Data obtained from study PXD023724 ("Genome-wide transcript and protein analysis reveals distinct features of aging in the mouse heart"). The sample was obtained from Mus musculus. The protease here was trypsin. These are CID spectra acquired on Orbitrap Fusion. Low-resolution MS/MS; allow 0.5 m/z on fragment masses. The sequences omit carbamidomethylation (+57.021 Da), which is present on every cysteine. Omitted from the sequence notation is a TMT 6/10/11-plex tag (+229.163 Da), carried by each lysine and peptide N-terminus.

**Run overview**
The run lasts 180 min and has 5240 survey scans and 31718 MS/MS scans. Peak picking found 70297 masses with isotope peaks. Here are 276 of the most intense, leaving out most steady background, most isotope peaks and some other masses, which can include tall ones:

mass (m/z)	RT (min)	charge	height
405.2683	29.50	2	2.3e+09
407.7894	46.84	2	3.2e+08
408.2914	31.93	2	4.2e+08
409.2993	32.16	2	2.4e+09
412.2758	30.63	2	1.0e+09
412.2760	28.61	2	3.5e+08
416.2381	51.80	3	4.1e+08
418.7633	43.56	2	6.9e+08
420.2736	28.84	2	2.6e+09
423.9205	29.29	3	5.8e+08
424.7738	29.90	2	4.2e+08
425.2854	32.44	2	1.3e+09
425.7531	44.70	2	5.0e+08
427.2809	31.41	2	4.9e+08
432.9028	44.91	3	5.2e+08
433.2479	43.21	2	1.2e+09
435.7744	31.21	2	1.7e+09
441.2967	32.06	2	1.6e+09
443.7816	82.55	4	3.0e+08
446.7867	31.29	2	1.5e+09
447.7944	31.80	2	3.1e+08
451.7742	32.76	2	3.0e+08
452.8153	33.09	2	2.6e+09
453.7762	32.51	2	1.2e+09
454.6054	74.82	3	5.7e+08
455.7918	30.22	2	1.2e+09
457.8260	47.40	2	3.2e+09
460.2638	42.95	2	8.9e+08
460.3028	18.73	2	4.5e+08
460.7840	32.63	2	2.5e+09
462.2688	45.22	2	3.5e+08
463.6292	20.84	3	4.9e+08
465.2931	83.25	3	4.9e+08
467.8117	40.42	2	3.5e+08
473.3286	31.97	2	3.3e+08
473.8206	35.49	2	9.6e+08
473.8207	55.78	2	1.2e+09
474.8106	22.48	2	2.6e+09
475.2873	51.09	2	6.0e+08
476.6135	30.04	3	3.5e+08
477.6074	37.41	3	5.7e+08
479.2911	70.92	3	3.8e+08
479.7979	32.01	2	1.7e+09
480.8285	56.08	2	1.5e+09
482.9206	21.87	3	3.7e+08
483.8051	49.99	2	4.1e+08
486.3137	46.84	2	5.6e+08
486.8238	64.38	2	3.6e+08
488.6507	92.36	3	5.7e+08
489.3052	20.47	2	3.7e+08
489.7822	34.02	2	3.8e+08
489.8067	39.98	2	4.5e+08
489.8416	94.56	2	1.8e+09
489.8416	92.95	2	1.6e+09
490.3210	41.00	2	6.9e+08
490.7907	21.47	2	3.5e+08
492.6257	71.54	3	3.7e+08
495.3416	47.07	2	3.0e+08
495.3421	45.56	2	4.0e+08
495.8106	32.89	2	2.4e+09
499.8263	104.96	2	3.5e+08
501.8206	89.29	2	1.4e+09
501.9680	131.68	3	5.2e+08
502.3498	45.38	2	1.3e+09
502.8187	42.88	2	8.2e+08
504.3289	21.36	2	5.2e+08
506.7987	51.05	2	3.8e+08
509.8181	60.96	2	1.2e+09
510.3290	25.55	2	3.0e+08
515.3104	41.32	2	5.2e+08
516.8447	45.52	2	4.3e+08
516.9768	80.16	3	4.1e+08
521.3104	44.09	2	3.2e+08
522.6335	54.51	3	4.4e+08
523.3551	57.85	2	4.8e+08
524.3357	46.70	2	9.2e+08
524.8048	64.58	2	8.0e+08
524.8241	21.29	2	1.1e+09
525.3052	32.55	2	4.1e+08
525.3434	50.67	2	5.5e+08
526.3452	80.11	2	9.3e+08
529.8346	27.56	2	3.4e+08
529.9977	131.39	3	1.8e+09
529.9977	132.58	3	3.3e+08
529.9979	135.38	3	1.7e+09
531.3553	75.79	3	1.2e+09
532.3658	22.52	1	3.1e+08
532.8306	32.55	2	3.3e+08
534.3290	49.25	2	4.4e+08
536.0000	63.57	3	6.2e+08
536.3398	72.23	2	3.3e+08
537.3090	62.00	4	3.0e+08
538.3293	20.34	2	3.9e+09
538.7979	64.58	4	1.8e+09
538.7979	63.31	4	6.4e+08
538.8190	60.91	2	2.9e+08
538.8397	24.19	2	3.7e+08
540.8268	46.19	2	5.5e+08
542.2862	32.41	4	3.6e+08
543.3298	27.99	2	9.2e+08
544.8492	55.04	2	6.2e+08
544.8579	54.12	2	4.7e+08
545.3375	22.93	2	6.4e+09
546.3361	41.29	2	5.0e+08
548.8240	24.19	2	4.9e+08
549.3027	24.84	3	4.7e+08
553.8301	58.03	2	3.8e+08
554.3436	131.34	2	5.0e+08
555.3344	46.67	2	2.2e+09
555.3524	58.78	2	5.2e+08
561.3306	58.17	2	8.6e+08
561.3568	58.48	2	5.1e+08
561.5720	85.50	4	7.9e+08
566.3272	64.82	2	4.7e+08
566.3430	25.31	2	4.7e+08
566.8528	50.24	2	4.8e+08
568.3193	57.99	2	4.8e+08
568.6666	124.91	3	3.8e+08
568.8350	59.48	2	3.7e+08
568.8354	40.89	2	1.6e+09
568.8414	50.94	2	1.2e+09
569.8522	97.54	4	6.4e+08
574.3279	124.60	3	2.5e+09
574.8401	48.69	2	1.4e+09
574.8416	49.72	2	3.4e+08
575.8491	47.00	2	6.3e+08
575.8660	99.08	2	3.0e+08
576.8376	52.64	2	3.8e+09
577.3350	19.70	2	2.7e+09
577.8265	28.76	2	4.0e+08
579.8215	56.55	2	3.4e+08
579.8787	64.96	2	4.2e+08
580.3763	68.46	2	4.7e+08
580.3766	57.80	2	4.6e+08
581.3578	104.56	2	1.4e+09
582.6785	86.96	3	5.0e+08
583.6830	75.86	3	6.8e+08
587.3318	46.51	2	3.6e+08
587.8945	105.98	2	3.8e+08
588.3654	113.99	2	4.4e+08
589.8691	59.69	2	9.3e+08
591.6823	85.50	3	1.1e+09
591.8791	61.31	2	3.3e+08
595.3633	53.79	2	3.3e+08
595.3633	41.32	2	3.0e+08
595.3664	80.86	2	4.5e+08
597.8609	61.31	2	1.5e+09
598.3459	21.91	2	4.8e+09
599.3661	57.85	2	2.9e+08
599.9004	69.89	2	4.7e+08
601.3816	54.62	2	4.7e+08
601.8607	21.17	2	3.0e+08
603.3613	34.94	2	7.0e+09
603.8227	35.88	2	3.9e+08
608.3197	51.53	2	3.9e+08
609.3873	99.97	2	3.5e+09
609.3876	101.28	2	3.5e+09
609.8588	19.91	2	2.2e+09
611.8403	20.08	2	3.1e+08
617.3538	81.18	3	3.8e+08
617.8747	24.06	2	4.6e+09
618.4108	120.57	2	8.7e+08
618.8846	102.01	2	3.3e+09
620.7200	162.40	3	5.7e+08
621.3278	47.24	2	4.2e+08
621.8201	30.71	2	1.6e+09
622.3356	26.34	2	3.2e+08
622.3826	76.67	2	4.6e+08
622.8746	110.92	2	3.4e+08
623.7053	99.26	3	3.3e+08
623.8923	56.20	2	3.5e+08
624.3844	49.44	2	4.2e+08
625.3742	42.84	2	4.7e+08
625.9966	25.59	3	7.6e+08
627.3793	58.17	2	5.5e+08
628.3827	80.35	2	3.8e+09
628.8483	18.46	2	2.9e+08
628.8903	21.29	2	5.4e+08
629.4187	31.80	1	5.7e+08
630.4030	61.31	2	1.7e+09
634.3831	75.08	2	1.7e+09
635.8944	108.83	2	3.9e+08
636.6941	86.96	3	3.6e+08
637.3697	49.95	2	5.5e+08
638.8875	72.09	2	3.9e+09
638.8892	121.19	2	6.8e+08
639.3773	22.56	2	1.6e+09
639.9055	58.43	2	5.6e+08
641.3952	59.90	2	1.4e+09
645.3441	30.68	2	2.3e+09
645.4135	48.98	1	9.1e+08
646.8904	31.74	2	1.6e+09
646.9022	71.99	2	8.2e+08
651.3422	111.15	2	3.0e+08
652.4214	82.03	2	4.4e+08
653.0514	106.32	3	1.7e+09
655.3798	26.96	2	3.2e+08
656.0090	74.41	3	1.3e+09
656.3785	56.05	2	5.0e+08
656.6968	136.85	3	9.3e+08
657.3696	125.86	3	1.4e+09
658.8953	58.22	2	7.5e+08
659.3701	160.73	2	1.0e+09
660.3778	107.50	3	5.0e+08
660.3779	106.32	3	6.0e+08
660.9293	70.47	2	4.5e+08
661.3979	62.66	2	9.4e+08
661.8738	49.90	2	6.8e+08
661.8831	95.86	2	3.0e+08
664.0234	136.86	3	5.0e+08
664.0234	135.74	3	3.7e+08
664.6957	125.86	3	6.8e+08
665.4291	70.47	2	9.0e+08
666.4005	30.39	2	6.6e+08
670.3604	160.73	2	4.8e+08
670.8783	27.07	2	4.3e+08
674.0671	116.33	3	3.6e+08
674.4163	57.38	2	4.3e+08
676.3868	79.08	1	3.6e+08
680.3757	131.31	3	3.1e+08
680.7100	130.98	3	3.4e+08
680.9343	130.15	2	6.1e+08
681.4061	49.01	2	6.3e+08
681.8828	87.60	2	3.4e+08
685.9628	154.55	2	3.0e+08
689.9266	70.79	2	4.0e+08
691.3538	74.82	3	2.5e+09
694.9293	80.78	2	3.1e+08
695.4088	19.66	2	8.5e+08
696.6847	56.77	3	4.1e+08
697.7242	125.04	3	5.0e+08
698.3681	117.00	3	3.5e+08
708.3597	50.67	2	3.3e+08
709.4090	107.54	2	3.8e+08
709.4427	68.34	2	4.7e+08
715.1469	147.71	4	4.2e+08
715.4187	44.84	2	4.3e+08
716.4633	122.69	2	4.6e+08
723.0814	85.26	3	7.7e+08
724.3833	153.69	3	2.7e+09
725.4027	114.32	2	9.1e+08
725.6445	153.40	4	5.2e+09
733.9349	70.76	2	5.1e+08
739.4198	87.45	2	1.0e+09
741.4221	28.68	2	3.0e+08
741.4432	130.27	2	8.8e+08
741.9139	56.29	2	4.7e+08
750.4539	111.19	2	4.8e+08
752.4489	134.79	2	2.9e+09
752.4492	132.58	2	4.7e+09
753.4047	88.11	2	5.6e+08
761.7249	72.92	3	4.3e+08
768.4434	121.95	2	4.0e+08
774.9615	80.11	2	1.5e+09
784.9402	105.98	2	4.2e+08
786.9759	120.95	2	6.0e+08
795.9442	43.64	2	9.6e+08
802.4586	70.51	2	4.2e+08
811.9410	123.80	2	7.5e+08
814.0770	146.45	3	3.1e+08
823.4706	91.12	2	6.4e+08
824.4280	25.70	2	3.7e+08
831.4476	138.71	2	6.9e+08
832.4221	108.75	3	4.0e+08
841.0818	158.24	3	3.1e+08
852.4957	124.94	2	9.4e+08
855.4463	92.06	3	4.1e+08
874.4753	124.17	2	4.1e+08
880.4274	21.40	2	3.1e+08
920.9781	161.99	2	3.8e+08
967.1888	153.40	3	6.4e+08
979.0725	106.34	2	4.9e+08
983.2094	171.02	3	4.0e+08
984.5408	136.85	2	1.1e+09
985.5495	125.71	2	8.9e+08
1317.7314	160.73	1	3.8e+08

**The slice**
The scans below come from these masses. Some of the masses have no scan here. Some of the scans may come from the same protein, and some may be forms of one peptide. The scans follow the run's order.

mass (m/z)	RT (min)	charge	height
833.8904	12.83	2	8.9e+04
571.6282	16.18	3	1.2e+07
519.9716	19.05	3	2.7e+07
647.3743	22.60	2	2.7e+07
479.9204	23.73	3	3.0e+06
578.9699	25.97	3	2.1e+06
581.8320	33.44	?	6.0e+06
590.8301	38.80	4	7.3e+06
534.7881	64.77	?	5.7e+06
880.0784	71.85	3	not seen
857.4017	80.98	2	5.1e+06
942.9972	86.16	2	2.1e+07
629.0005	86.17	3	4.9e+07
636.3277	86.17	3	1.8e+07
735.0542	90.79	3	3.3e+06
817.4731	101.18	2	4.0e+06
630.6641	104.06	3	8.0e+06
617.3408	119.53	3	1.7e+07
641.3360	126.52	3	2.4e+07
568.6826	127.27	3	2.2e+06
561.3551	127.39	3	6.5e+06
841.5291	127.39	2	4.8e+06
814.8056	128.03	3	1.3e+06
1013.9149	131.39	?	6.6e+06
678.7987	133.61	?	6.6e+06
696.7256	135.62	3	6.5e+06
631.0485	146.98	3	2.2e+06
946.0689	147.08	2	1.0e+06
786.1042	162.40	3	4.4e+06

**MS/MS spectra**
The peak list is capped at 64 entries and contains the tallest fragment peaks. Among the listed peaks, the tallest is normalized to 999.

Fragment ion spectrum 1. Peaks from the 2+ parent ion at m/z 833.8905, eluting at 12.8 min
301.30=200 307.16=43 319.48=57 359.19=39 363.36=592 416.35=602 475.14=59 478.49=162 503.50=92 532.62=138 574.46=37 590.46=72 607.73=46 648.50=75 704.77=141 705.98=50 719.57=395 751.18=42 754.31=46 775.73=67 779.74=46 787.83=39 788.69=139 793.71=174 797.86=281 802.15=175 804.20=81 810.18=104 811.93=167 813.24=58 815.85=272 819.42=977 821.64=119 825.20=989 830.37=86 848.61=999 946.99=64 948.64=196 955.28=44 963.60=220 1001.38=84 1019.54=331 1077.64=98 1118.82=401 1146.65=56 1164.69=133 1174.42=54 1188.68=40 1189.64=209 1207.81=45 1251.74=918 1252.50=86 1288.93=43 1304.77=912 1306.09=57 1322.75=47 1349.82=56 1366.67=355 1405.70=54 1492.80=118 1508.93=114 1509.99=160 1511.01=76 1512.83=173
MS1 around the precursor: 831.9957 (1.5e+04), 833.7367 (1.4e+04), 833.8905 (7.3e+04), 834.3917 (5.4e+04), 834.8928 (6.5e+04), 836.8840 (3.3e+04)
Labelled peaks: 363.36 -> y3 +TSR, 478.49 -> y4 +D, 648.50 -> y6 +VA, 719.57 -> y7 +A, 848.61 -> y8 +E, 963.60 -> y9 +D, 1077.64 -> y10 +N, 1164.69 -> y11 +S, 1251.74 -> y12 +S, 1366.67 -> y13 +D, 301.30 -> b1 +A, 416.35 -> b2 +D, 503.50 -> b3 +S, 590.46 -> b4 +S, 704.77 -> b5 +N, 819.42 -> b6 +D, 948.64 -> b7 +E, 1019.54 -> b8 +A, 1118.82 -> b9 +V, 1189.64 -> b10 +A, 1304.77 -> b11 +D, 1405.70 -> b12 +T, 1492.80 -> b13 +S, 1146.65 -> y11-H2O, 1349.82 -> y13-NH3, 825.20 -> parent-H2O++
Shortlist:
- ADSSNDEAVADTSR (confidence 99%)

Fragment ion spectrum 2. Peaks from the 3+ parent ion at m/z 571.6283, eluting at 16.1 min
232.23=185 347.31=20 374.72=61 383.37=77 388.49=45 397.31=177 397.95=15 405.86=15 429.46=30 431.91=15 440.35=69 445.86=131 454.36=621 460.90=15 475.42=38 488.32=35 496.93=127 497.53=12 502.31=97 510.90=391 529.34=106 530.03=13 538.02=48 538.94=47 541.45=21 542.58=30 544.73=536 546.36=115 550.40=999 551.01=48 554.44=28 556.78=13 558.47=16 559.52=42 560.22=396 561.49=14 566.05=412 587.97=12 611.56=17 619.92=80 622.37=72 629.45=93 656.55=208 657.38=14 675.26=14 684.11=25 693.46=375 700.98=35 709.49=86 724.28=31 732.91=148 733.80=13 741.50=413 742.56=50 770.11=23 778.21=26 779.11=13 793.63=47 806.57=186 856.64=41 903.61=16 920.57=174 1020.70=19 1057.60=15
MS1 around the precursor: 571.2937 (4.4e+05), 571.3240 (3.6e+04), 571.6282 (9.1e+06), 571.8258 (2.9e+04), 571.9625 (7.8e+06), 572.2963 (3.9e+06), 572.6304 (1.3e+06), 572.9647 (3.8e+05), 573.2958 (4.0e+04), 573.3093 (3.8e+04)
Labelled peaks: 232.23 -> y2 +GR, 475.42 -> y4 +QN(+0.98), 622.37 -> y5 +M(+15.99), 693.46 -> y6 +A, 806.57 -> y7 +I, 920.57 -> y8 +N, 1057.60 -> y9 +H, 529.34 -> y9++, 429.46 -> b2 +AQ, 542.58 -> b3 +I, 656.55 -> b4 +N, 793.63 -> b5 +H, 397.31 -> b5++, 454.36 -> b6++ +N, 1020.70 -> b7 +I, 510.90 -> b7++, 546.36 -> b8++ +A, 619.92 -> b9++ +M(+15.99), 684.11 -> b10++ +Q, 741.50 -> b11++ +N(+0.98), 770.11 -> b12++ +G, 566.05 -> parent-H2O+++, 657.38 -> b4 13C
Shortlist:
- AQINHNIAM(+15.99)QN(+0.98)GR (confidence 99%)

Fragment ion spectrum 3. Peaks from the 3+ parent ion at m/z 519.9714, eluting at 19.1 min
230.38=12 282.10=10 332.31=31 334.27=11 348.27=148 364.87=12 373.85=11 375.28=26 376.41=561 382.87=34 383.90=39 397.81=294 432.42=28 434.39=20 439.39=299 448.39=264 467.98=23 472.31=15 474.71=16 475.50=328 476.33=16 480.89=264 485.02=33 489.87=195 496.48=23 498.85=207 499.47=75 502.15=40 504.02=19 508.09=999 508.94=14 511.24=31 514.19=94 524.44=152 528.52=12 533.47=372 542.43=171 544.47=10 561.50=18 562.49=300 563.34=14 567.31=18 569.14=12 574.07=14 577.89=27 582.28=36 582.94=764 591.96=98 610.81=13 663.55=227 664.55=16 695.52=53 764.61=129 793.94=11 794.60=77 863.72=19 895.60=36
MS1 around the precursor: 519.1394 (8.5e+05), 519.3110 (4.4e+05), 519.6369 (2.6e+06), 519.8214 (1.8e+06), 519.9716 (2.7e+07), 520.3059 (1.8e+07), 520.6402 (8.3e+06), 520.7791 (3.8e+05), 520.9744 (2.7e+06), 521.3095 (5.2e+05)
Labelled peaks: 376.41 -> y1 +K, 475.50 -> y2 +V, 562.49 -> y3 +S, 663.55 -> y4 +T, 332.31 -> y4++, 764.61 -> y5 +T, 382.87 -> y5++, 432.42 -> y6++ +V, 695.52 -> b4, 348.27 -> b4++, 794.60 -> b5 +V, 397.81 -> b5++, 895.60 -> b6 +T, 448.39 -> b6++, 498.85 -> b7++ +T, 542.43 -> b8++ +S, 591.96 -> b9++ +V, 439.39 -> b6-H2O++, 489.87 -> b7-H2O++, 533.47 -> b8-H2O++, 582.94 -> b9-H2O++, 514.19 -> parent-H2O+++, 476.33 -> y2 13C, 563.34 -> y3 13C, 664.55 -> y4 13C
Shortlist:
- HEAQVTTSVK (confidence 99%)

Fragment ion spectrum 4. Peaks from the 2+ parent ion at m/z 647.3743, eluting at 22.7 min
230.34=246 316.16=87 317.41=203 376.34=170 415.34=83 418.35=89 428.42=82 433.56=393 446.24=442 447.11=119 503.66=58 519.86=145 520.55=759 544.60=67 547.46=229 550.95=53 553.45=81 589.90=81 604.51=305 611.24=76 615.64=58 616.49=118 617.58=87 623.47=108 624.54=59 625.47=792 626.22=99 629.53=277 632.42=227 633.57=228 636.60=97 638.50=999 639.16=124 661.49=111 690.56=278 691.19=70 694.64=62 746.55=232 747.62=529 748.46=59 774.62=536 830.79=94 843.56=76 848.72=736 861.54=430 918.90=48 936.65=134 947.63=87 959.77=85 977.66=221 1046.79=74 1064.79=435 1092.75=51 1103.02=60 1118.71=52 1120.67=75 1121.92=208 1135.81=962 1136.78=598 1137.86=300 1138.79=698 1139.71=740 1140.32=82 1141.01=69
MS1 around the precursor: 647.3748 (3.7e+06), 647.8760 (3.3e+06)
Labelled peaks: 376.34 -> y1 +K, 433.56 -> y2 +G, 520.55 -> y3 +S, 633.57 -> y4 +L, 690.56 -> y5 +G, 747.62 -> y6 +G, 848.72 -> y7 +T, 977.66 -> y8 +E, 547.46 -> b3 +SET, 604.51 -> b4 +G, 661.49 -> b5 +G, 774.62 -> b6 +L, 861.54 -> b7 +S, 415.34 -> y2-H2O, 615.64 -> y4-H2O, 616.49 -> y4-NH3, 959.77 -> y8-H2O, 428.42 -> b2-H2O, 843.56 -> b7-H2O, 418.35 -> a2, 746.55 -> a6, 317.41 -> b1 or y4++, 638.50 -> parent-H2O++, 748.46 -> y6 13C
Shortlist:
- SETGGLSGK (confidence 99%)

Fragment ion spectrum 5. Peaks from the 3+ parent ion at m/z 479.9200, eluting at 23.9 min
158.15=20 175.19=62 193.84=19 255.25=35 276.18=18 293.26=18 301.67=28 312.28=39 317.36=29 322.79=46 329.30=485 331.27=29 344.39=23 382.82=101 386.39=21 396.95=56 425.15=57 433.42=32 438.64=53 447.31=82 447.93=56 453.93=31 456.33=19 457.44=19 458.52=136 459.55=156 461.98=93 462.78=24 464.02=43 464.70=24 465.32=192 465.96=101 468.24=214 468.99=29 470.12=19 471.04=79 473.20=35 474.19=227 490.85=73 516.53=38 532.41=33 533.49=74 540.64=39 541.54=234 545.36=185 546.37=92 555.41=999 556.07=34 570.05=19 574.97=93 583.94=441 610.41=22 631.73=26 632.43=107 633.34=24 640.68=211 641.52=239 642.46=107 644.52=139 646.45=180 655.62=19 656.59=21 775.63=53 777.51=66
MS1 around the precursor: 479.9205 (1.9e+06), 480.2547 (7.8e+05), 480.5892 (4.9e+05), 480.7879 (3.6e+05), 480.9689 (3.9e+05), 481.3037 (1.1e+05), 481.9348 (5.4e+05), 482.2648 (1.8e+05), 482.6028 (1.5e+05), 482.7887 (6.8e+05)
Labelled peaks: 175.19 -> y1 +R, 329.30 -> y3 +GP, 545.36 -> y5 +SE, 646.45 -> y6 +T, 777.51 -> y7 +M, 386.39 -> b1 +R, 533.49 -> b2 +F, 331.27 -> b3++ +Q, 447.31 -> b5++ +MT, 490.85 -> b6++ +S, 555.41 -> b7++ +E, 583.94 -> b8++ +G, 632.43 -> b9++ +P, 255.25 -> y2-NH3, 312.28 -> y3-NH3, 644.52 -> b3-NH3, 574.97 -> b8-H2O++, 474.19 -> parent-H2O+++
Shortlist:
- RFQMTSEGPR (confidence 99%)

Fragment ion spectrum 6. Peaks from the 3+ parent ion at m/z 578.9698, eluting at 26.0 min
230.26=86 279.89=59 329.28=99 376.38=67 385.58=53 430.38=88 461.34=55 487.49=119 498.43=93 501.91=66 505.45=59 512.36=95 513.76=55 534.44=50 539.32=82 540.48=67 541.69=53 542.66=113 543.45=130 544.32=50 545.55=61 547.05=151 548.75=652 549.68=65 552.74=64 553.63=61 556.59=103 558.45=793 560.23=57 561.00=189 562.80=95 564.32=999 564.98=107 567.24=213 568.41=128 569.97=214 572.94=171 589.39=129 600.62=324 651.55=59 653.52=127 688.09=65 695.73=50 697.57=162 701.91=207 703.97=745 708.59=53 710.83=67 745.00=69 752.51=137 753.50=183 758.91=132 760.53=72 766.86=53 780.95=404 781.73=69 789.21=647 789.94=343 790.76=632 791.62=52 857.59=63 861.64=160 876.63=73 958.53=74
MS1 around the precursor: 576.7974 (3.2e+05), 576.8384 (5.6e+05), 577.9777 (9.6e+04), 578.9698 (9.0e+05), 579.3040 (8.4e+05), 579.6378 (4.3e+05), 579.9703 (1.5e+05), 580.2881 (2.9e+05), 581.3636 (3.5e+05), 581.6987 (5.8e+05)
Labelled peaks: 461.34 -> y5, 558.45 -> y6 +P, 279.89 -> y6++, 653.52 -> y12++, 703.97 -> y13++ +T, 329.28 -> b1 +V, 430.38 -> b2 +T, 487.49 -> b3 +G, 600.62 -> b4 +L, 760.53 -> b5 +C, 861.64 -> b6 +T, 589.39 -> b8++ +CR, 701.91 -> b11++ +PGA, 752.51 -> b12++ +T, 780.95 -> b13++ +G
Shortlist:
- VTGLCTCRPGATGR (confidence 99%)

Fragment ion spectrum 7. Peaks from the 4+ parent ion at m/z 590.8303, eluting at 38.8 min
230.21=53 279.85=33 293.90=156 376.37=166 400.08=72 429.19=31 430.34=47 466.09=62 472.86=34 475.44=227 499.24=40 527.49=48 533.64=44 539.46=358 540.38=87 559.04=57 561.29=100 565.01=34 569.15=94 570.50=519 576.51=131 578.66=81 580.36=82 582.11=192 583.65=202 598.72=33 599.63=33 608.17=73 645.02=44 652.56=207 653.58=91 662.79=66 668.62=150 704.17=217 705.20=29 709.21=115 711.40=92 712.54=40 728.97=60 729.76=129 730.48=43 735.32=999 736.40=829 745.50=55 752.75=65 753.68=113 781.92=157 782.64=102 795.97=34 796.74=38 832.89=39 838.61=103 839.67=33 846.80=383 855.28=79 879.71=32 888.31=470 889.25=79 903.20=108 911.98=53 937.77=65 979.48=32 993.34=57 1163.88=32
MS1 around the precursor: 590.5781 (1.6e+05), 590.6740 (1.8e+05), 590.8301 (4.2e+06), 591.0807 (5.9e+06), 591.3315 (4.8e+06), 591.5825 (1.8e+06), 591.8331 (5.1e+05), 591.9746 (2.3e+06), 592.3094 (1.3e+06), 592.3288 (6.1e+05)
Labelled peaks: 376.37 -> y1 +K, 539.46 -> y2 +Y, 652.56 -> y3 +L, 838.61 -> y5 +GE, 937.77 -> y6 +V, 1163.88 -> y8 +PE, 709.21 -> y10++ +PR, 752.75 -> y11++ +S, 795.97 -> y12++ +S, 888.31 -> y14++ +PS, 430.34 -> b2 +AE, 293.90 -> b3++ +R, 472.86 -> b7++, 475.44 -> b11+++, 855.28 -> b14++ +VGE, 570.50 -> b14+++, 993.34 -> b16++ +LY, 540.38 -> y2 13C, 653.58 -> y3 13C
Shortlist:
- AERPSSSPRPEVGELYK (confidence 99%)

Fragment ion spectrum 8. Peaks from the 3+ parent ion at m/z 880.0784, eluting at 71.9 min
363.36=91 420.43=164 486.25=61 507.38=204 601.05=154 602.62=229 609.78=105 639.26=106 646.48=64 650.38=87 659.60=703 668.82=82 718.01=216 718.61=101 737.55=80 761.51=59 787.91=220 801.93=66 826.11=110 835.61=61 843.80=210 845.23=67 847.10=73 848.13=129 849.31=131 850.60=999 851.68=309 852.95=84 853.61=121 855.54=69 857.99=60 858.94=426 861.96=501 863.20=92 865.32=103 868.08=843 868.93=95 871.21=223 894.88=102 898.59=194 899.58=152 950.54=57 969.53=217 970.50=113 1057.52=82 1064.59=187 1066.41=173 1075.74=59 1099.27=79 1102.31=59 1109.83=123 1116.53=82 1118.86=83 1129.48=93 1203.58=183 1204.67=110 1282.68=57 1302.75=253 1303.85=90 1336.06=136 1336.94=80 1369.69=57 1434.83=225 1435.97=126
Labelled peaks: 363.36 -> y3 +STR, 420.43 -> y4 +G, 507.38 -> y5 +S, 898.59 -> y8 +CCA, 969.53 -> y9 +A, 1116.53 -> y10 +M(+15.99), 1203.58 -> y11 +S, 602.62 -> y11++, 1302.75 -> y12 +V, 894.88 -> y17++, 737.55 -> b5, 850.60 -> b6 +L, 668.82 -> b11++, 1434.83 -> b12 +V, 718.01 -> b12++, 761.51 -> b13++ +S, 950.54 -> b16++ +M(+15.99)AC, 1066.41 -> b18++ +CA, 1109.83 -> b19++ +S, 659.60 -> b11-H2O++, 826.11 -> b14-H2O++, 851.68 -> b6 13C, 970.50 -> y9 13C, 1204.67 -> y11 13C, 1303.85 -> y12 13C, 1435.97 -> b12 13C
Shortlist:
- SAYDALPSTTVVSM(+15.99)ACCASGSTR via the M+1 peak (confidence 99%)

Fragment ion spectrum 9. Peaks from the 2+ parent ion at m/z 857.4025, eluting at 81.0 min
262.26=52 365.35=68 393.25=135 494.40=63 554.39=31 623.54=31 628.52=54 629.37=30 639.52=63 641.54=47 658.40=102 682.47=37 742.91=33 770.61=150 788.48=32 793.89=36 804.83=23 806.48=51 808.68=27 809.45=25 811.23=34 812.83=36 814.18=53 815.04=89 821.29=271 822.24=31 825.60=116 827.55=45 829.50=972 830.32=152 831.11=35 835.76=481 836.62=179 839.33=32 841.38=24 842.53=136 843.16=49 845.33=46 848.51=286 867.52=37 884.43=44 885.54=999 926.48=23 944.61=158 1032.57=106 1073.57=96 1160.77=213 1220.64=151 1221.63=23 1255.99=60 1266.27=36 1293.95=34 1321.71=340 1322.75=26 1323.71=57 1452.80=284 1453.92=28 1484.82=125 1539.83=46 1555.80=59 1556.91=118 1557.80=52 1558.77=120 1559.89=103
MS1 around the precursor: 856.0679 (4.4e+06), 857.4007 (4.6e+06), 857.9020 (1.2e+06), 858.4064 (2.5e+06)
Labelled peaks: 262.26 -> y2 +SR, 554.39 -> y4 +YE, 682.47 -> y5 +Q, 829.50 -> y6 +F, 944.61 -> y7 +N(+0.98), 1073.57 -> y8 +E, 1220.64 -> y9 +F, 1321.71 -> y10 +T, 393.25 -> b1 +Y, 494.40 -> b2 +T, 641.54 -> b3 +F, 770.61 -> b4 +E, 885.54 -> b5 +N(+0.98), 1032.57 -> b6 +F, 1160.77 -> b7 +Q, 1323.71 -> b8 +Y, 1452.80 -> b9 +E, 1539.83 -> b10 +S, 926.48 -> y7-H2O, 623.54 -> b3-H2O, 867.52 -> b5-H2O, 365.35 -> a1, 848.51 -> parent-H2O++, 830.32 -> y6 13C, 1221.63 -> y9 13C, 1322.75 -> y10 13C, 1453.92 -> b9 13C
Shortlist:
- YTFEN(+0.98)FQYESR (confidence 99%)

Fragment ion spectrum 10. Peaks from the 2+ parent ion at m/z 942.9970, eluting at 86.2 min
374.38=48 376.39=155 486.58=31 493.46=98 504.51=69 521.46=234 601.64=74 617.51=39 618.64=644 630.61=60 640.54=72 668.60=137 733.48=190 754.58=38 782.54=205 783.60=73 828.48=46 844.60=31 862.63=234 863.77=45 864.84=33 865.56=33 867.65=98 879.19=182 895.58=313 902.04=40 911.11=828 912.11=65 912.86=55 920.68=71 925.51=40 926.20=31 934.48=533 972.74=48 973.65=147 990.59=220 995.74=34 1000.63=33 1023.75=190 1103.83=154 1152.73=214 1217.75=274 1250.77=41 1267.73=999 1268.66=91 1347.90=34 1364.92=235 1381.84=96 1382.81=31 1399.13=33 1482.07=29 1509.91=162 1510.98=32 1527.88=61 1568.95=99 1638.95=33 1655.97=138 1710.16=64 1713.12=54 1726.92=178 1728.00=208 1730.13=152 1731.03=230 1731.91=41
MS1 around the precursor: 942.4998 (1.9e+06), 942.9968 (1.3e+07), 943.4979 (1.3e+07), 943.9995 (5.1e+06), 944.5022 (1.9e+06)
Labelled peaks: 376.39 -> y1 +K, 504.51 -> y2 +Q, 618.64 -> y3 +N, 733.48 -> y4 +D, 862.63 -> y5 +E, 990.59 -> y6 +Q, 1103.83 -> y7 +L, 1217.75 -> y8 +N, 1364.92 -> y9 +F, 1568.95 -> y11 +GF, 374.38 -> b2 +SG, 521.46 -> b3 +F, 668.60 -> b4 +F, 782.54 -> b5 +N, 895.58 -> b6 +L, 1023.75 -> b7 +Q, 1152.73 -> b8 +E, 1267.73 -> b9 +D, 1381.84 -> b10 +N, 1509.91 -> b11 +Q, 486.58 -> y2-H2O, 601.64 -> y3-NH3, 844.60 -> y5-H2O, 972.74 -> y6-H2O, 973.65 -> y6-NH3, 1347.90 -> y9-NH3, 1250.77 -> b9-NH3, 493.46 -> a3, 640.54 -> a4, 754.58 -> a5, 867.65 -> a6, 995.74 -> a7, 934.48 -> parent-H2O++, 783.60 -> b5 13C, 863.77 -> y5 13C, 1268.66 -> b9 13C, 1382.81 -> b10 13C, 1510.98 -> b11 13C
Shortlist:
- SGFFNLQEDNQK (confidence 99%)

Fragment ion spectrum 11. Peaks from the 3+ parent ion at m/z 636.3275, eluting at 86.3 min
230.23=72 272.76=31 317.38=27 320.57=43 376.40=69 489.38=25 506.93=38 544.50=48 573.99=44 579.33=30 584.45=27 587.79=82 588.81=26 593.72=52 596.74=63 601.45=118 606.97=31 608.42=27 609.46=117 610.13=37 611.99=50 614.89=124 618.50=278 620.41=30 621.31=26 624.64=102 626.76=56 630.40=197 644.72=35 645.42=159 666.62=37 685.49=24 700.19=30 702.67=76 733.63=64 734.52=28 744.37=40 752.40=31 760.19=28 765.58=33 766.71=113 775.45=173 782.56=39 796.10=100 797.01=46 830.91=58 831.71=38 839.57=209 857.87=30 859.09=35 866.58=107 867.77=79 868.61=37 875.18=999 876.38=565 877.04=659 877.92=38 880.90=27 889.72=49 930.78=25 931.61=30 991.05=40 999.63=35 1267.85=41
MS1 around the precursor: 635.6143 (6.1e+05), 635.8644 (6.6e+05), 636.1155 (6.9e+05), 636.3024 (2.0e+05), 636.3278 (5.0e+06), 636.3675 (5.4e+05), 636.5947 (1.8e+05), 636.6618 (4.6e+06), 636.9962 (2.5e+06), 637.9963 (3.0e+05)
Compared with scan 10, the neutral mass is about 21.98 Da heavier. Recurring here: that scan's b5, y1, y3 and y4.
Labelled peaks: 376.40 -> y1 +K, 618.50 -> y3 +NQ, 733.63 -> y4 +D, 506.93 -> y6++ +QE(+21.98), 620.41 -> y8++ +NL, 796.10 -> y11++ +GFF, 317.38 -> b1 +S, 782.56 -> b5, 587.79 -> b8++ +LQE(+21.98), 645.42 -> b9++ +D, 766.71 -> b11++ +NQ, 601.45 -> y3-NH3, 866.58 -> y5-H2O, 630.40 -> parent-H2O+++, 734.52 -> y4 13C
Shortlist:
- SGFFNLQEDNQK with a sodium ion in place of a proton (+21.982 Da) (unlocalised) (confidence 90%)

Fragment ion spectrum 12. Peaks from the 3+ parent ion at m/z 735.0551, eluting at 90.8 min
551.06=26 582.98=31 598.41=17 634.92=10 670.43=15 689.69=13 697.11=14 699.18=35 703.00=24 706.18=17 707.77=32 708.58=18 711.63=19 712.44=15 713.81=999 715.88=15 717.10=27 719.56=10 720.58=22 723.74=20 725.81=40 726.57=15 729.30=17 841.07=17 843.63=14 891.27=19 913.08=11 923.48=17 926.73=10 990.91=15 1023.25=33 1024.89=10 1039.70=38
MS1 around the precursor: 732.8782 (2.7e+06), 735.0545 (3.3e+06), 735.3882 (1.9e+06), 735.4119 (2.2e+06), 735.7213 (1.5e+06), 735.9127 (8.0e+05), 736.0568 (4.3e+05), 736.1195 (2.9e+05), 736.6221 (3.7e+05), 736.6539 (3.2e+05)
Labelled peaks: 582.98 -> y8++, 713.81 -> y10++ +FD, 1039.70 -> b7
Shortlist:
- EAFSLFDRTPTGEM(+15.99)K (confidence 60%)
- anything else (confidence 40%)

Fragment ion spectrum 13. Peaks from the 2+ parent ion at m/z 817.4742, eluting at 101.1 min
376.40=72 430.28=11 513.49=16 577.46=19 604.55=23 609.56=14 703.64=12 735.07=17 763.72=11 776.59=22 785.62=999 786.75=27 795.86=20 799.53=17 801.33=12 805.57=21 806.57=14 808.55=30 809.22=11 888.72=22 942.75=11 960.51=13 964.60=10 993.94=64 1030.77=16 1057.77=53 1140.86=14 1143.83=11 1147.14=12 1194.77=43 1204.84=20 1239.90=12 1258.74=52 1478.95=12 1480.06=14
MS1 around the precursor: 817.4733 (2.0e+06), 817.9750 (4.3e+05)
Labelled peaks: 376.40 -> y1 +K, 604.55 -> y3 +ID, 1057.77 -> y7, 577.46 -> b3 +TVM(+15.99), 1258.74 -> b9, 808.55 -> parent-H2O++
Shortlist:
- TVM(+15.99)PAWVIDK (confidence 99%)

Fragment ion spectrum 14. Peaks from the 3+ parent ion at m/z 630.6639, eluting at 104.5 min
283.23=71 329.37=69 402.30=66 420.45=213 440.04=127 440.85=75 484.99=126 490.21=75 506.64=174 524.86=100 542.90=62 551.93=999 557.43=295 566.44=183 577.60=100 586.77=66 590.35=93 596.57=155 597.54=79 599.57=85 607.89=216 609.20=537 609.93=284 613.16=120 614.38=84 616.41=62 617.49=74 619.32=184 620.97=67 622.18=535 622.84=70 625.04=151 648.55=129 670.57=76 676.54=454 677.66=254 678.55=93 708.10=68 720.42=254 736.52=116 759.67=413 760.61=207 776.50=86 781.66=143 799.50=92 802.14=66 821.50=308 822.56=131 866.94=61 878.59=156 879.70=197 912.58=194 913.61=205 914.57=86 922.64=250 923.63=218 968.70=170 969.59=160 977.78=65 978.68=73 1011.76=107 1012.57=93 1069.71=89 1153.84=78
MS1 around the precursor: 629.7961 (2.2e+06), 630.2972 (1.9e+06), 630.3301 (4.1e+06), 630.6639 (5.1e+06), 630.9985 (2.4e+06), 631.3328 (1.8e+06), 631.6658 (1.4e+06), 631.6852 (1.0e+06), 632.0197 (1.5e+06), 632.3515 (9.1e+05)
Labelled peaks: 420.45 -> y4, 557.43 -> y5 +H, 720.42 -> y6 +Y, 821.50 -> y7 +T, 968.70 -> y8 +F, 484.99 -> y8++, 566.44 -> y9++ +Y, 781.66 -> y13++, 329.37 -> b1 +V, 596.57 -> b4 +PGL, 759.67 -> b5 +Y, 922.64 -> b6 +Y, 1069.71 -> b7 +F, 625.04 -> parent-H2O+++, 597.54 -> b4 13C, 760.61 -> b5 13C, 822.56 -> y7 13C
Shortlist:
- VPGLYYFTYHASSR (confidence 99%)

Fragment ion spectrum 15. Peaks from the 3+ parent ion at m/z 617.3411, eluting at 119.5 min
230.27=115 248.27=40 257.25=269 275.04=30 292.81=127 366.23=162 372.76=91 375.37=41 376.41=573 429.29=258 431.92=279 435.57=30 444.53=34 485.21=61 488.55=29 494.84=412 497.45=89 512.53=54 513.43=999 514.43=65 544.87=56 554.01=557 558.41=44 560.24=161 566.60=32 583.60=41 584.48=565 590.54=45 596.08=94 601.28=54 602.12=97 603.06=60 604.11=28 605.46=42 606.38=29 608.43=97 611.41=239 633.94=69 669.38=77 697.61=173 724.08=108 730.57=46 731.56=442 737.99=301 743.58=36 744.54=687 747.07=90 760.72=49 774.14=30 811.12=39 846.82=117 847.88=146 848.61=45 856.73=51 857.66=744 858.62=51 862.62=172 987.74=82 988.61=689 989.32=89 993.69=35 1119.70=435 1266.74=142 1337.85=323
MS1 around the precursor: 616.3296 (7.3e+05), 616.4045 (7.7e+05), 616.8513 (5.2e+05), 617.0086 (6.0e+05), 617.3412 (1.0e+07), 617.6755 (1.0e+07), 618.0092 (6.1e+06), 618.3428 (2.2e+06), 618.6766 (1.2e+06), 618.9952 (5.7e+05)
Labelled peaks: 376.41 -> y1 +K, 513.43 -> y2 +H, 257.25 -> y2++, 584.48 -> y3 +A, 292.81 -> y3++, 731.56 -> y4 +F, 366.23 -> y4++, 862.62 -> y5 +M, 993.69 -> y6 +M, 497.45 -> y6++, 554.01 -> y7++ +L, 760.72 -> y11++, 444.53 -> b2 +TL, 558.41 -> b3 +N, 744.54 -> b5 +AD, 857.66 -> b6 +L, 429.29 -> b6++, 988.61 -> b7 +M, 494.84 -> b7++, 1119.70 -> b8 +M, 560.24 -> b8++, 1266.74 -> b9 +F, 633.94 -> b9++, 1337.85 -> b10 +A, 669.38 -> b10++, 737.99 -> b11++ +H, 431.92 -> y5++ or y9+++, 514.43 -> y2 13C, 858.62 -> b6 13C
Shortlist:
- TLNADLMMFAHK (confidence 99%)

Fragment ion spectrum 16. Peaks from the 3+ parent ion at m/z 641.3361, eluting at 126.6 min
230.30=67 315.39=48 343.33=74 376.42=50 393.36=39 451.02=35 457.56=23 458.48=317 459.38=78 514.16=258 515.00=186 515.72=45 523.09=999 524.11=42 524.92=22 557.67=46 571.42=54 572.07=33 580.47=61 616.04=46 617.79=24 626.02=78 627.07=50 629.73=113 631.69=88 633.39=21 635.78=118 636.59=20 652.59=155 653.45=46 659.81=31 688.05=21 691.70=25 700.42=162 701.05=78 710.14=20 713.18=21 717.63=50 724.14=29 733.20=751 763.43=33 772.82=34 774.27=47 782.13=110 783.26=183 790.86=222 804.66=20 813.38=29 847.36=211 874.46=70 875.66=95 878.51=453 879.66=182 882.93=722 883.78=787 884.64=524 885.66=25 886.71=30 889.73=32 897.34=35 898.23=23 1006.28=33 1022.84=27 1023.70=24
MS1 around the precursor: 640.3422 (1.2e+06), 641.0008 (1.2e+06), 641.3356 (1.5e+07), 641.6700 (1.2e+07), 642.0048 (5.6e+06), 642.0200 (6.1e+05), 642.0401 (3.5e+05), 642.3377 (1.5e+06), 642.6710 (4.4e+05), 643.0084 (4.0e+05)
Labelled peaks: 376.42 -> y1 +K, 652.59 -> y3 +EF, 580.47 -> y7++, 616.04 -> y8++ +A, 733.20 -> y10++ +FS, 790.86 -> y11++ +D, 343.33 -> b1 +I, 458.48 -> b2 +D, 700.42 -> b10++, 315.39 -> a1, 459.38 -> b2 13C, 653.45 -> y3 13C
Shortlist:
- IDFSADQIEEFK plus a sodium ion in place of a proton (+21.982 Da), site not determined (confidence 90%)

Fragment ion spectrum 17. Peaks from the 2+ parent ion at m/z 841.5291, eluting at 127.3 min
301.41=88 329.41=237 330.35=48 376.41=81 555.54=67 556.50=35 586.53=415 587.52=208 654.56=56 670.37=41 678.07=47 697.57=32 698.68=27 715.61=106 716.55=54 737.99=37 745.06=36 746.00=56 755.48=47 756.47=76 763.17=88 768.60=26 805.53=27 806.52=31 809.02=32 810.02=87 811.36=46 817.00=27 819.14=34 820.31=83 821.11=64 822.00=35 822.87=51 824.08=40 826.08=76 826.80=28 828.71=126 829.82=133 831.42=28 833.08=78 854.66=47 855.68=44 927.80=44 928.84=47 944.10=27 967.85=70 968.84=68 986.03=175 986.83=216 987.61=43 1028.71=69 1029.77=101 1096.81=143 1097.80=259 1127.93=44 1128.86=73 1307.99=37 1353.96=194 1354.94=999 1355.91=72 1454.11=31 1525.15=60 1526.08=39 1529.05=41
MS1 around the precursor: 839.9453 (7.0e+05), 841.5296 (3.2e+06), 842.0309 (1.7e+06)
Labelled peaks: 376.41 -> y1 +K, 586.53 -> y3 +PL, 715.61 -> y4 +E, 828.71 -> y5 +L, 927.80 -> y6 +V, 1028.71 -> y7 +T, 1127.93 -> y8 +V, 1353.96 -> y10 +PE, 329.41 -> b1 +V, 555.54 -> b3 +PE, 654.56 -> b4 +V, 755.48 -> b5 +T, 854.66 -> b6 +V, 967.85 -> b7 +L, 1096.81 -> b8 +E, 697.57 -> y4-H2O, 301.41 -> a1, 587.52 -> y3 13C, 716.55 -> y4 13C
Shortlist:
- VPEVTVLEPLK (confidence 99%)

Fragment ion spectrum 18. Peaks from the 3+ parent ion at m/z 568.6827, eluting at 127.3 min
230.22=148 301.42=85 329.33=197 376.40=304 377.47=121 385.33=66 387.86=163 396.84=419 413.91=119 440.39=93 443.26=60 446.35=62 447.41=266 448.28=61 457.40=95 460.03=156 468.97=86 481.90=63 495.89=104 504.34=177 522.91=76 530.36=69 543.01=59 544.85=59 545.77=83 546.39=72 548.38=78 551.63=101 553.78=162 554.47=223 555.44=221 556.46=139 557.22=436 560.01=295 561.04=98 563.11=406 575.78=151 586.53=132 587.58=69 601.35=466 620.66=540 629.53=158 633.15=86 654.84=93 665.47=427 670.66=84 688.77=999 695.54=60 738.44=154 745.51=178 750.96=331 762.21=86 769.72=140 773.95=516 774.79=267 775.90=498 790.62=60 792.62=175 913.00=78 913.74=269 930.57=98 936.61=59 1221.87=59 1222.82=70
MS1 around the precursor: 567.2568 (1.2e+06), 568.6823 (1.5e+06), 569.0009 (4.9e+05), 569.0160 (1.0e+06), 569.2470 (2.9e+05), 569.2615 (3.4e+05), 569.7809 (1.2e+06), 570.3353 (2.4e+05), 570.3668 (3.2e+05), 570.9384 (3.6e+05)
Against scan 17, the neutral mass is about 21.98 Da heavier. Shared peaks include that scan's b1, y1 and y3.
Labelled peaks: 376.40 -> y1 +K, 586.53 -> y3 +PL, 575.78 -> y8++, 688.77 -> y10++ +PE, 329.33 -> b1 +V, 560.01 -> b8++, 301.42 -> a1, 563.11 -> parent-H2O+++
Shortlist:
- VPEVTVLEPLK with a sodium ion in place of a proton (+21.982 Da); the site is not settled (confidence 85%)
- anything else (confidence 15%)

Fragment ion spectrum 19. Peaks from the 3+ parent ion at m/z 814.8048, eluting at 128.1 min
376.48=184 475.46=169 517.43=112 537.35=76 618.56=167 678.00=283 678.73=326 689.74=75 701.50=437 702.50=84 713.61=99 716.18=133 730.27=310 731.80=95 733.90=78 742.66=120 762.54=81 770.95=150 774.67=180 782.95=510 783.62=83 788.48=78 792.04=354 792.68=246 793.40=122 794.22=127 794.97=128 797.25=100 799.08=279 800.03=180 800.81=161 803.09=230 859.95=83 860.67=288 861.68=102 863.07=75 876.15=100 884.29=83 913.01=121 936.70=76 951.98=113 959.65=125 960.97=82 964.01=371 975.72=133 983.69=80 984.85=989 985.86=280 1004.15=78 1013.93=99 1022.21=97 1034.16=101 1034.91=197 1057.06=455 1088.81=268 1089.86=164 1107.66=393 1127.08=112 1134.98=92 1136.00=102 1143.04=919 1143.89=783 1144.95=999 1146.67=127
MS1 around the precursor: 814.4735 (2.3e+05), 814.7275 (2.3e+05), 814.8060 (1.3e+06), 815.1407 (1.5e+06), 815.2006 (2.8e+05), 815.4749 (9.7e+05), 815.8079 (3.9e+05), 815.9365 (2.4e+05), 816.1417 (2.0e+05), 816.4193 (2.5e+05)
Labelled peaks: 376.48 -> y1 +K, 475.46 -> y2 +V, 701.50 -> y4 +PE, 678.00 -> y9++, 742.66 -> y10++ +E, 792.04 -> y11++ +V, 964.01 -> y14++ +TLE, 1057.06 -> y16++ +SV, 517.43 -> b3 +TSV, 618.56 -> b4 +T, 860.67 -> b6 +LE, 959.65 -> b7 +V, 1088.81 -> b8 +E, 730.27 -> b11++ +LTR, 1034.16 -> b16++, 1004.15 -> y15-H2O++, 713.61 -> b5-H2O, 975.72 -> b15-H2O++, 984.85 -> b15++ or y6, 702.50 -> y4 13C, 861.68 -> b6 13C, 1089.86 -> b8 13C
Shortlist:
- TSVTLEVELTRPWPEVK (confidence 99%)

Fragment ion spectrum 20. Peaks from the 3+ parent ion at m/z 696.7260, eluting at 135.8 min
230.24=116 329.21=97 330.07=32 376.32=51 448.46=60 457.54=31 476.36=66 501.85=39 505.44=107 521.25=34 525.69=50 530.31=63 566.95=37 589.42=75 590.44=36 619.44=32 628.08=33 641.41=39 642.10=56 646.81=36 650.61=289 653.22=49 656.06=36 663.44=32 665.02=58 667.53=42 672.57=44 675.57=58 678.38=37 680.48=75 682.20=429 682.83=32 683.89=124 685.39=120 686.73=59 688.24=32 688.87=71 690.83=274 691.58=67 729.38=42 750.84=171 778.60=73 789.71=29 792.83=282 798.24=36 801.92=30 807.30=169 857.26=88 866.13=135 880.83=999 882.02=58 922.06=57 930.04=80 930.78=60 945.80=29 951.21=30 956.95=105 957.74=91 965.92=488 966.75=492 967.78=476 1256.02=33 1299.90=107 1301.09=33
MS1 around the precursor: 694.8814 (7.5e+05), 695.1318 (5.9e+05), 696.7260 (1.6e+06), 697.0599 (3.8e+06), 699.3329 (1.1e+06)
Labelled peaks: 376.32 -> y1 +K, 505.44 -> y2 +E, 501.85 -> y7++, 1299.90 -> y10 +PSL, 650.61 -> y10++, 750.84 -> y12++ +TV, 807.30 -> y13++ +L, 880.83 -> y14++ +F, 329.21 -> b1 +V, 476.36 -> b2 +F, 589.42 -> b3 +L, 789.71 -> b5 +TV, 792.83 -> b13++, 857.26 -> b14++ +E, 448.46 -> a2, 590.44 -> b3 13C, 1301.09 -> y10 13C
Shortlist:
- VFLTVPSLSSTAEEK plus a sodium ion in place of a proton (+21.982 Da), site not determined (confidence 90%)

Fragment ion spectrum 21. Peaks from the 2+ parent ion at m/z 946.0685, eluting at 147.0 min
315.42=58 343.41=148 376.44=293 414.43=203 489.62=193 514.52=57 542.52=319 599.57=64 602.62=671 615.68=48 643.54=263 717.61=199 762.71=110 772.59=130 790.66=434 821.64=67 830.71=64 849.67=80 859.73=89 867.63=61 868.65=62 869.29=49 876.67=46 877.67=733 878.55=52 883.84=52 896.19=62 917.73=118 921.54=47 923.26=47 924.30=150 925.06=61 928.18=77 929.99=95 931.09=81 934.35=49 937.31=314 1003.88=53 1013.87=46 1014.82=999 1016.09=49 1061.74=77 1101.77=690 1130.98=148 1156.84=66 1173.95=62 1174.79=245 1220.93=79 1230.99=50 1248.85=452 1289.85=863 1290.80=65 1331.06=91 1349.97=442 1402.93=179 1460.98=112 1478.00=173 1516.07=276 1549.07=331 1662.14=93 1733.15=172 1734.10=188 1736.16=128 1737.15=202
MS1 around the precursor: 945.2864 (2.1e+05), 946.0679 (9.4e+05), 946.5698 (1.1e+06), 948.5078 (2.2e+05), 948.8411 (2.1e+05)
Labelled peaks: 376.44 -> y1 +K, 489.62 -> y2 +L, 602.62 -> y3 +I, 717.61 -> y4 +D, 830.71 -> y5 +I, 917.73 -> y6 +S, 1014.82 -> y7 +P, 1101.77 -> y8 +S, 1248.85 -> y9 +F, 1349.97 -> y10 +T, 1478.00 -> y11 +Q, 1549.07 -> y12 +A, 343.41 -> b1 +L, 414.43 -> b2 +A, 542.52 -> b3 +Q, 643.54 -> b4 +T, 790.66 -> b5 +F, 877.67 -> b6 +S, 1061.74 -> b8 +PS, 1174.79 -> b9 +I, 1289.85 -> b10 +D, 1402.93 -> b11 +I, 1516.07 -> b12 +L, 1230.99 -> y9-H2O, 1460.98 -> y11-NH3, 772.59 -> b5-H2O, 859.73 -> b6-H2O, 1156.84 -> b9-H2O, 315.42 -> a1, 514.52 -> a3, 615.68 -> a4, 762.71 -> a5, 849.67 -> a6, 937.31 -> parent-H2O++, 878.55 -> b6 13C, 1290.80 -> b10 13C
Shortlist:
- LAQTFSPSIDILK (confidence 99%)

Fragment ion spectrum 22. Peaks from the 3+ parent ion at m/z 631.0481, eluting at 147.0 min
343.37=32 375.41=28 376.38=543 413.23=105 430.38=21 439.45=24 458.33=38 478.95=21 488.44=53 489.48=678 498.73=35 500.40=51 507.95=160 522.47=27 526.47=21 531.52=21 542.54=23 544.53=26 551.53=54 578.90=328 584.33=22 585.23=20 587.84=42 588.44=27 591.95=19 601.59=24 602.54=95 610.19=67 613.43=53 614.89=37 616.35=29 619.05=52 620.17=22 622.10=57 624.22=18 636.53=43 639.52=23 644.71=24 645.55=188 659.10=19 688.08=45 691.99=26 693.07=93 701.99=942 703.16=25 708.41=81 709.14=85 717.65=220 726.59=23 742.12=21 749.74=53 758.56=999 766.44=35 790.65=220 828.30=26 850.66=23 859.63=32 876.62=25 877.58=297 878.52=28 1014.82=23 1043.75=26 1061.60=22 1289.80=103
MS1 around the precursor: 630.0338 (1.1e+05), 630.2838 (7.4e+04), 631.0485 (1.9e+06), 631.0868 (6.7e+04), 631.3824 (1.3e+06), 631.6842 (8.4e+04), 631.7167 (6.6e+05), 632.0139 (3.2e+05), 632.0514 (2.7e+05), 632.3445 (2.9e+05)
The same neutral mass as scan 21, in a different charge state and at about the same time. Recurring here: scan 21's b6, b8, b10, y1, y2, y3, y4 and y7.
Labelled peaks: 376.38 -> y1 +K, 489.48 -> y2 +L, 602.54 -> y3 +I, 717.65 -> y4 +D, 1014.82 -> y7 +PSI, 507.95 -> y7++, 551.53 -> y8++ +S, 343.37 -> b1 +L, 790.65 -> b5, 877.58 -> b6 +S, 439.45 -> b6++, 1061.60 -> b8 +PS, 531.52 -> b8++, 1289.80 -> b10 +ID, 645.55 -> b10++, 701.99 -> b11++ +I, 758.56 -> b12++ +L, 859.63 -> b6-H2O, 430.38 -> b6-H2O++, 578.90 -> b9-H2O++, 693.07 -> b11-H2O++, 878.52 -> b6 13C
Shortlist:
- LAQTFSPSIDILK (confidence 99%)

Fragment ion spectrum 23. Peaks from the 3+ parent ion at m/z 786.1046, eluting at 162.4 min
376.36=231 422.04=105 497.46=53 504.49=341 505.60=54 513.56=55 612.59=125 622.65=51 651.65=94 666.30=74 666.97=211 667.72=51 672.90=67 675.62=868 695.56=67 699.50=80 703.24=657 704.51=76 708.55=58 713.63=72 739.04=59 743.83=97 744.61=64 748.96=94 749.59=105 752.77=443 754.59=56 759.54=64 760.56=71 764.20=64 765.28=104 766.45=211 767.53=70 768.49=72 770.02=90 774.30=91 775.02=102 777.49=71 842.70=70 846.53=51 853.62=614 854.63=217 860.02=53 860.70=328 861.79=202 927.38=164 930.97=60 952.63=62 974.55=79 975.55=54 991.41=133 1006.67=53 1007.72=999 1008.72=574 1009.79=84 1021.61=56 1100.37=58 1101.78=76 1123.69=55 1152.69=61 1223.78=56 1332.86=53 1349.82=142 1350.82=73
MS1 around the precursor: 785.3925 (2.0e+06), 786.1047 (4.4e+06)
Labelled peaks: 376.36 -> y1 +K, 504.49 -> y2 +Q, 651.65 -> y3 +F, 766.45 -> y4 +D, 853.62 -> y5 +S, 952.63 -> y6 +V, 1123.69 -> y8 +NG, 1349.82 -> y10 +PE, 675.62 -> y10++, 748.96 -> y11++ +F, 513.56 -> b3 +IAV, 612.59 -> b4 +V, 713.63 -> b5 +T, 860.70 -> b6 +F, 703.24 -> b11++, 752.77 -> b12++ +V, 927.38 -> b15++ +SDF, 991.41 -> b16++ +Q, 695.56 -> b5-H2O, 842.70 -> b6-H2O, 743.83 -> b12-H2O++, 1007.72 -> b7 or y16++, 767.53 -> y4 13C, 854.63 -> y5 13C, 861.79 -> b6 13C, 1350.82 -> y10 13C
Shortlist:
- IAVVTFFPENGVSDFQK (confidence 99%)

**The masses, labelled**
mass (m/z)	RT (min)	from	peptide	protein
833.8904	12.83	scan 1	ADSSNDEAVADTSR	Lama4
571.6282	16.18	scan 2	AQINHNIAM(+15.99)QN(+0.98)GR	Myoz2
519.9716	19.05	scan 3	HEAQVTTSVK	Obscn
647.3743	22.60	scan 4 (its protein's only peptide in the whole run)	SETGGLSGK	Dhodh (rests on one peptide)
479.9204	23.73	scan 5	RFQMTSEGPR	Obscn
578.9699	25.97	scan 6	VTGLCTCRPGATGR	Lama2
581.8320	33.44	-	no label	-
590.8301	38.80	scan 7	AERPSSSPRPEVGELYK	Obscn
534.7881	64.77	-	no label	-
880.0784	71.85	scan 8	SAYDALPSTTVVSM(+15.99)ACCASGSTR via the M+1 peak	Agl
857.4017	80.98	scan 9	YTFEN(+0.98)FQYESR	Myoz2
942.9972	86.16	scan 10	SGFFNLQEDNQK	Lama2
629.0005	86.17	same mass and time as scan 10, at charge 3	SGFFNLQEDNQK	Lama2
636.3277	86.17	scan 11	SGFFNLQEDNQK with a sodium ion in place of a proton (+21.982 Da) (unlocalised)	Lama2
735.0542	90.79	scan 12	EAFSLFDRTPTGEM(+15.99)K (uncertain)	Myl4, if the peptide is right
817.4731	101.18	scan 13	TVM(+15.99)PAWVIDK	Rtn4ip1
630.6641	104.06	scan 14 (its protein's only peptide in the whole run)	VPGLYYFTYHASSR	C1qb (rests on one peptide)
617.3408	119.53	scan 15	TLNADLMMFAHK	Lama2
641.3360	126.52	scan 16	IDFSADQIEEFK, carrying a sodium ion in place of a proton (+21.982 Da) at an undetermined site	Myl4
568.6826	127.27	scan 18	VPEVTVLEPLK, carrying a sodium ion in place of a proton (+21.982 Da) at an undetermined site	Obscn
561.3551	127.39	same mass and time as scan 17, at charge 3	VPEVTVLEPLK	Obscn
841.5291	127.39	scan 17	VPEVTVLEPLK	Obscn
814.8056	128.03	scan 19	TSVTLEVELTRPWPEVK	Obscn
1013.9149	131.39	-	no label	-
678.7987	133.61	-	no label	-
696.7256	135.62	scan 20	VFLTVPSLSSTAEEK + a sodium ion in place of a proton (+21.982 Da) (site open)	Lama4
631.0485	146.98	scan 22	LAQTFSPSIDILK	Thnsl1
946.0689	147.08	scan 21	LAQTFSPSIDILK	Thnsl1
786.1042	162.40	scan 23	IAVVTFFPENGVSDFQK	Thnsl1

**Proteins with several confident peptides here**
- Scans 1 and 20: 2 peptides of Laminin subunit alpha-4 (Lama4, P97927). These scans cover residues 676-689 and 940-954 of its 1816 residues.
- Scans 2 and 9: 2 peptides of Myozenin-2 (Myoz2, Q9JJW5). These scans cover residues 68-91 of its 264 residues.
- Scans 3, 5, 7, 17, 18 and 19: 5 peptides of Obscurin (Obscn, A2AAJ9). These scans cover residues 2286-2295, 2436-2452, 5193-5203, 5784-5793 and 8471-8487 of its 8886 residues.
- Scans 6, 10, 11 and 15: 3 peptides of Laminin subunit alpha-2 (Lama2, Q60675). These scans cover residues 246-257, 498-509 and 1538-1551 of its 3118 residues.
- Scans 21, 22 and 23: 2 peptides of Threonine synthase-like 1 (Thnsl1, Q8BH55). These scans cover residues 401-417 and 556-568 of its 747 residues.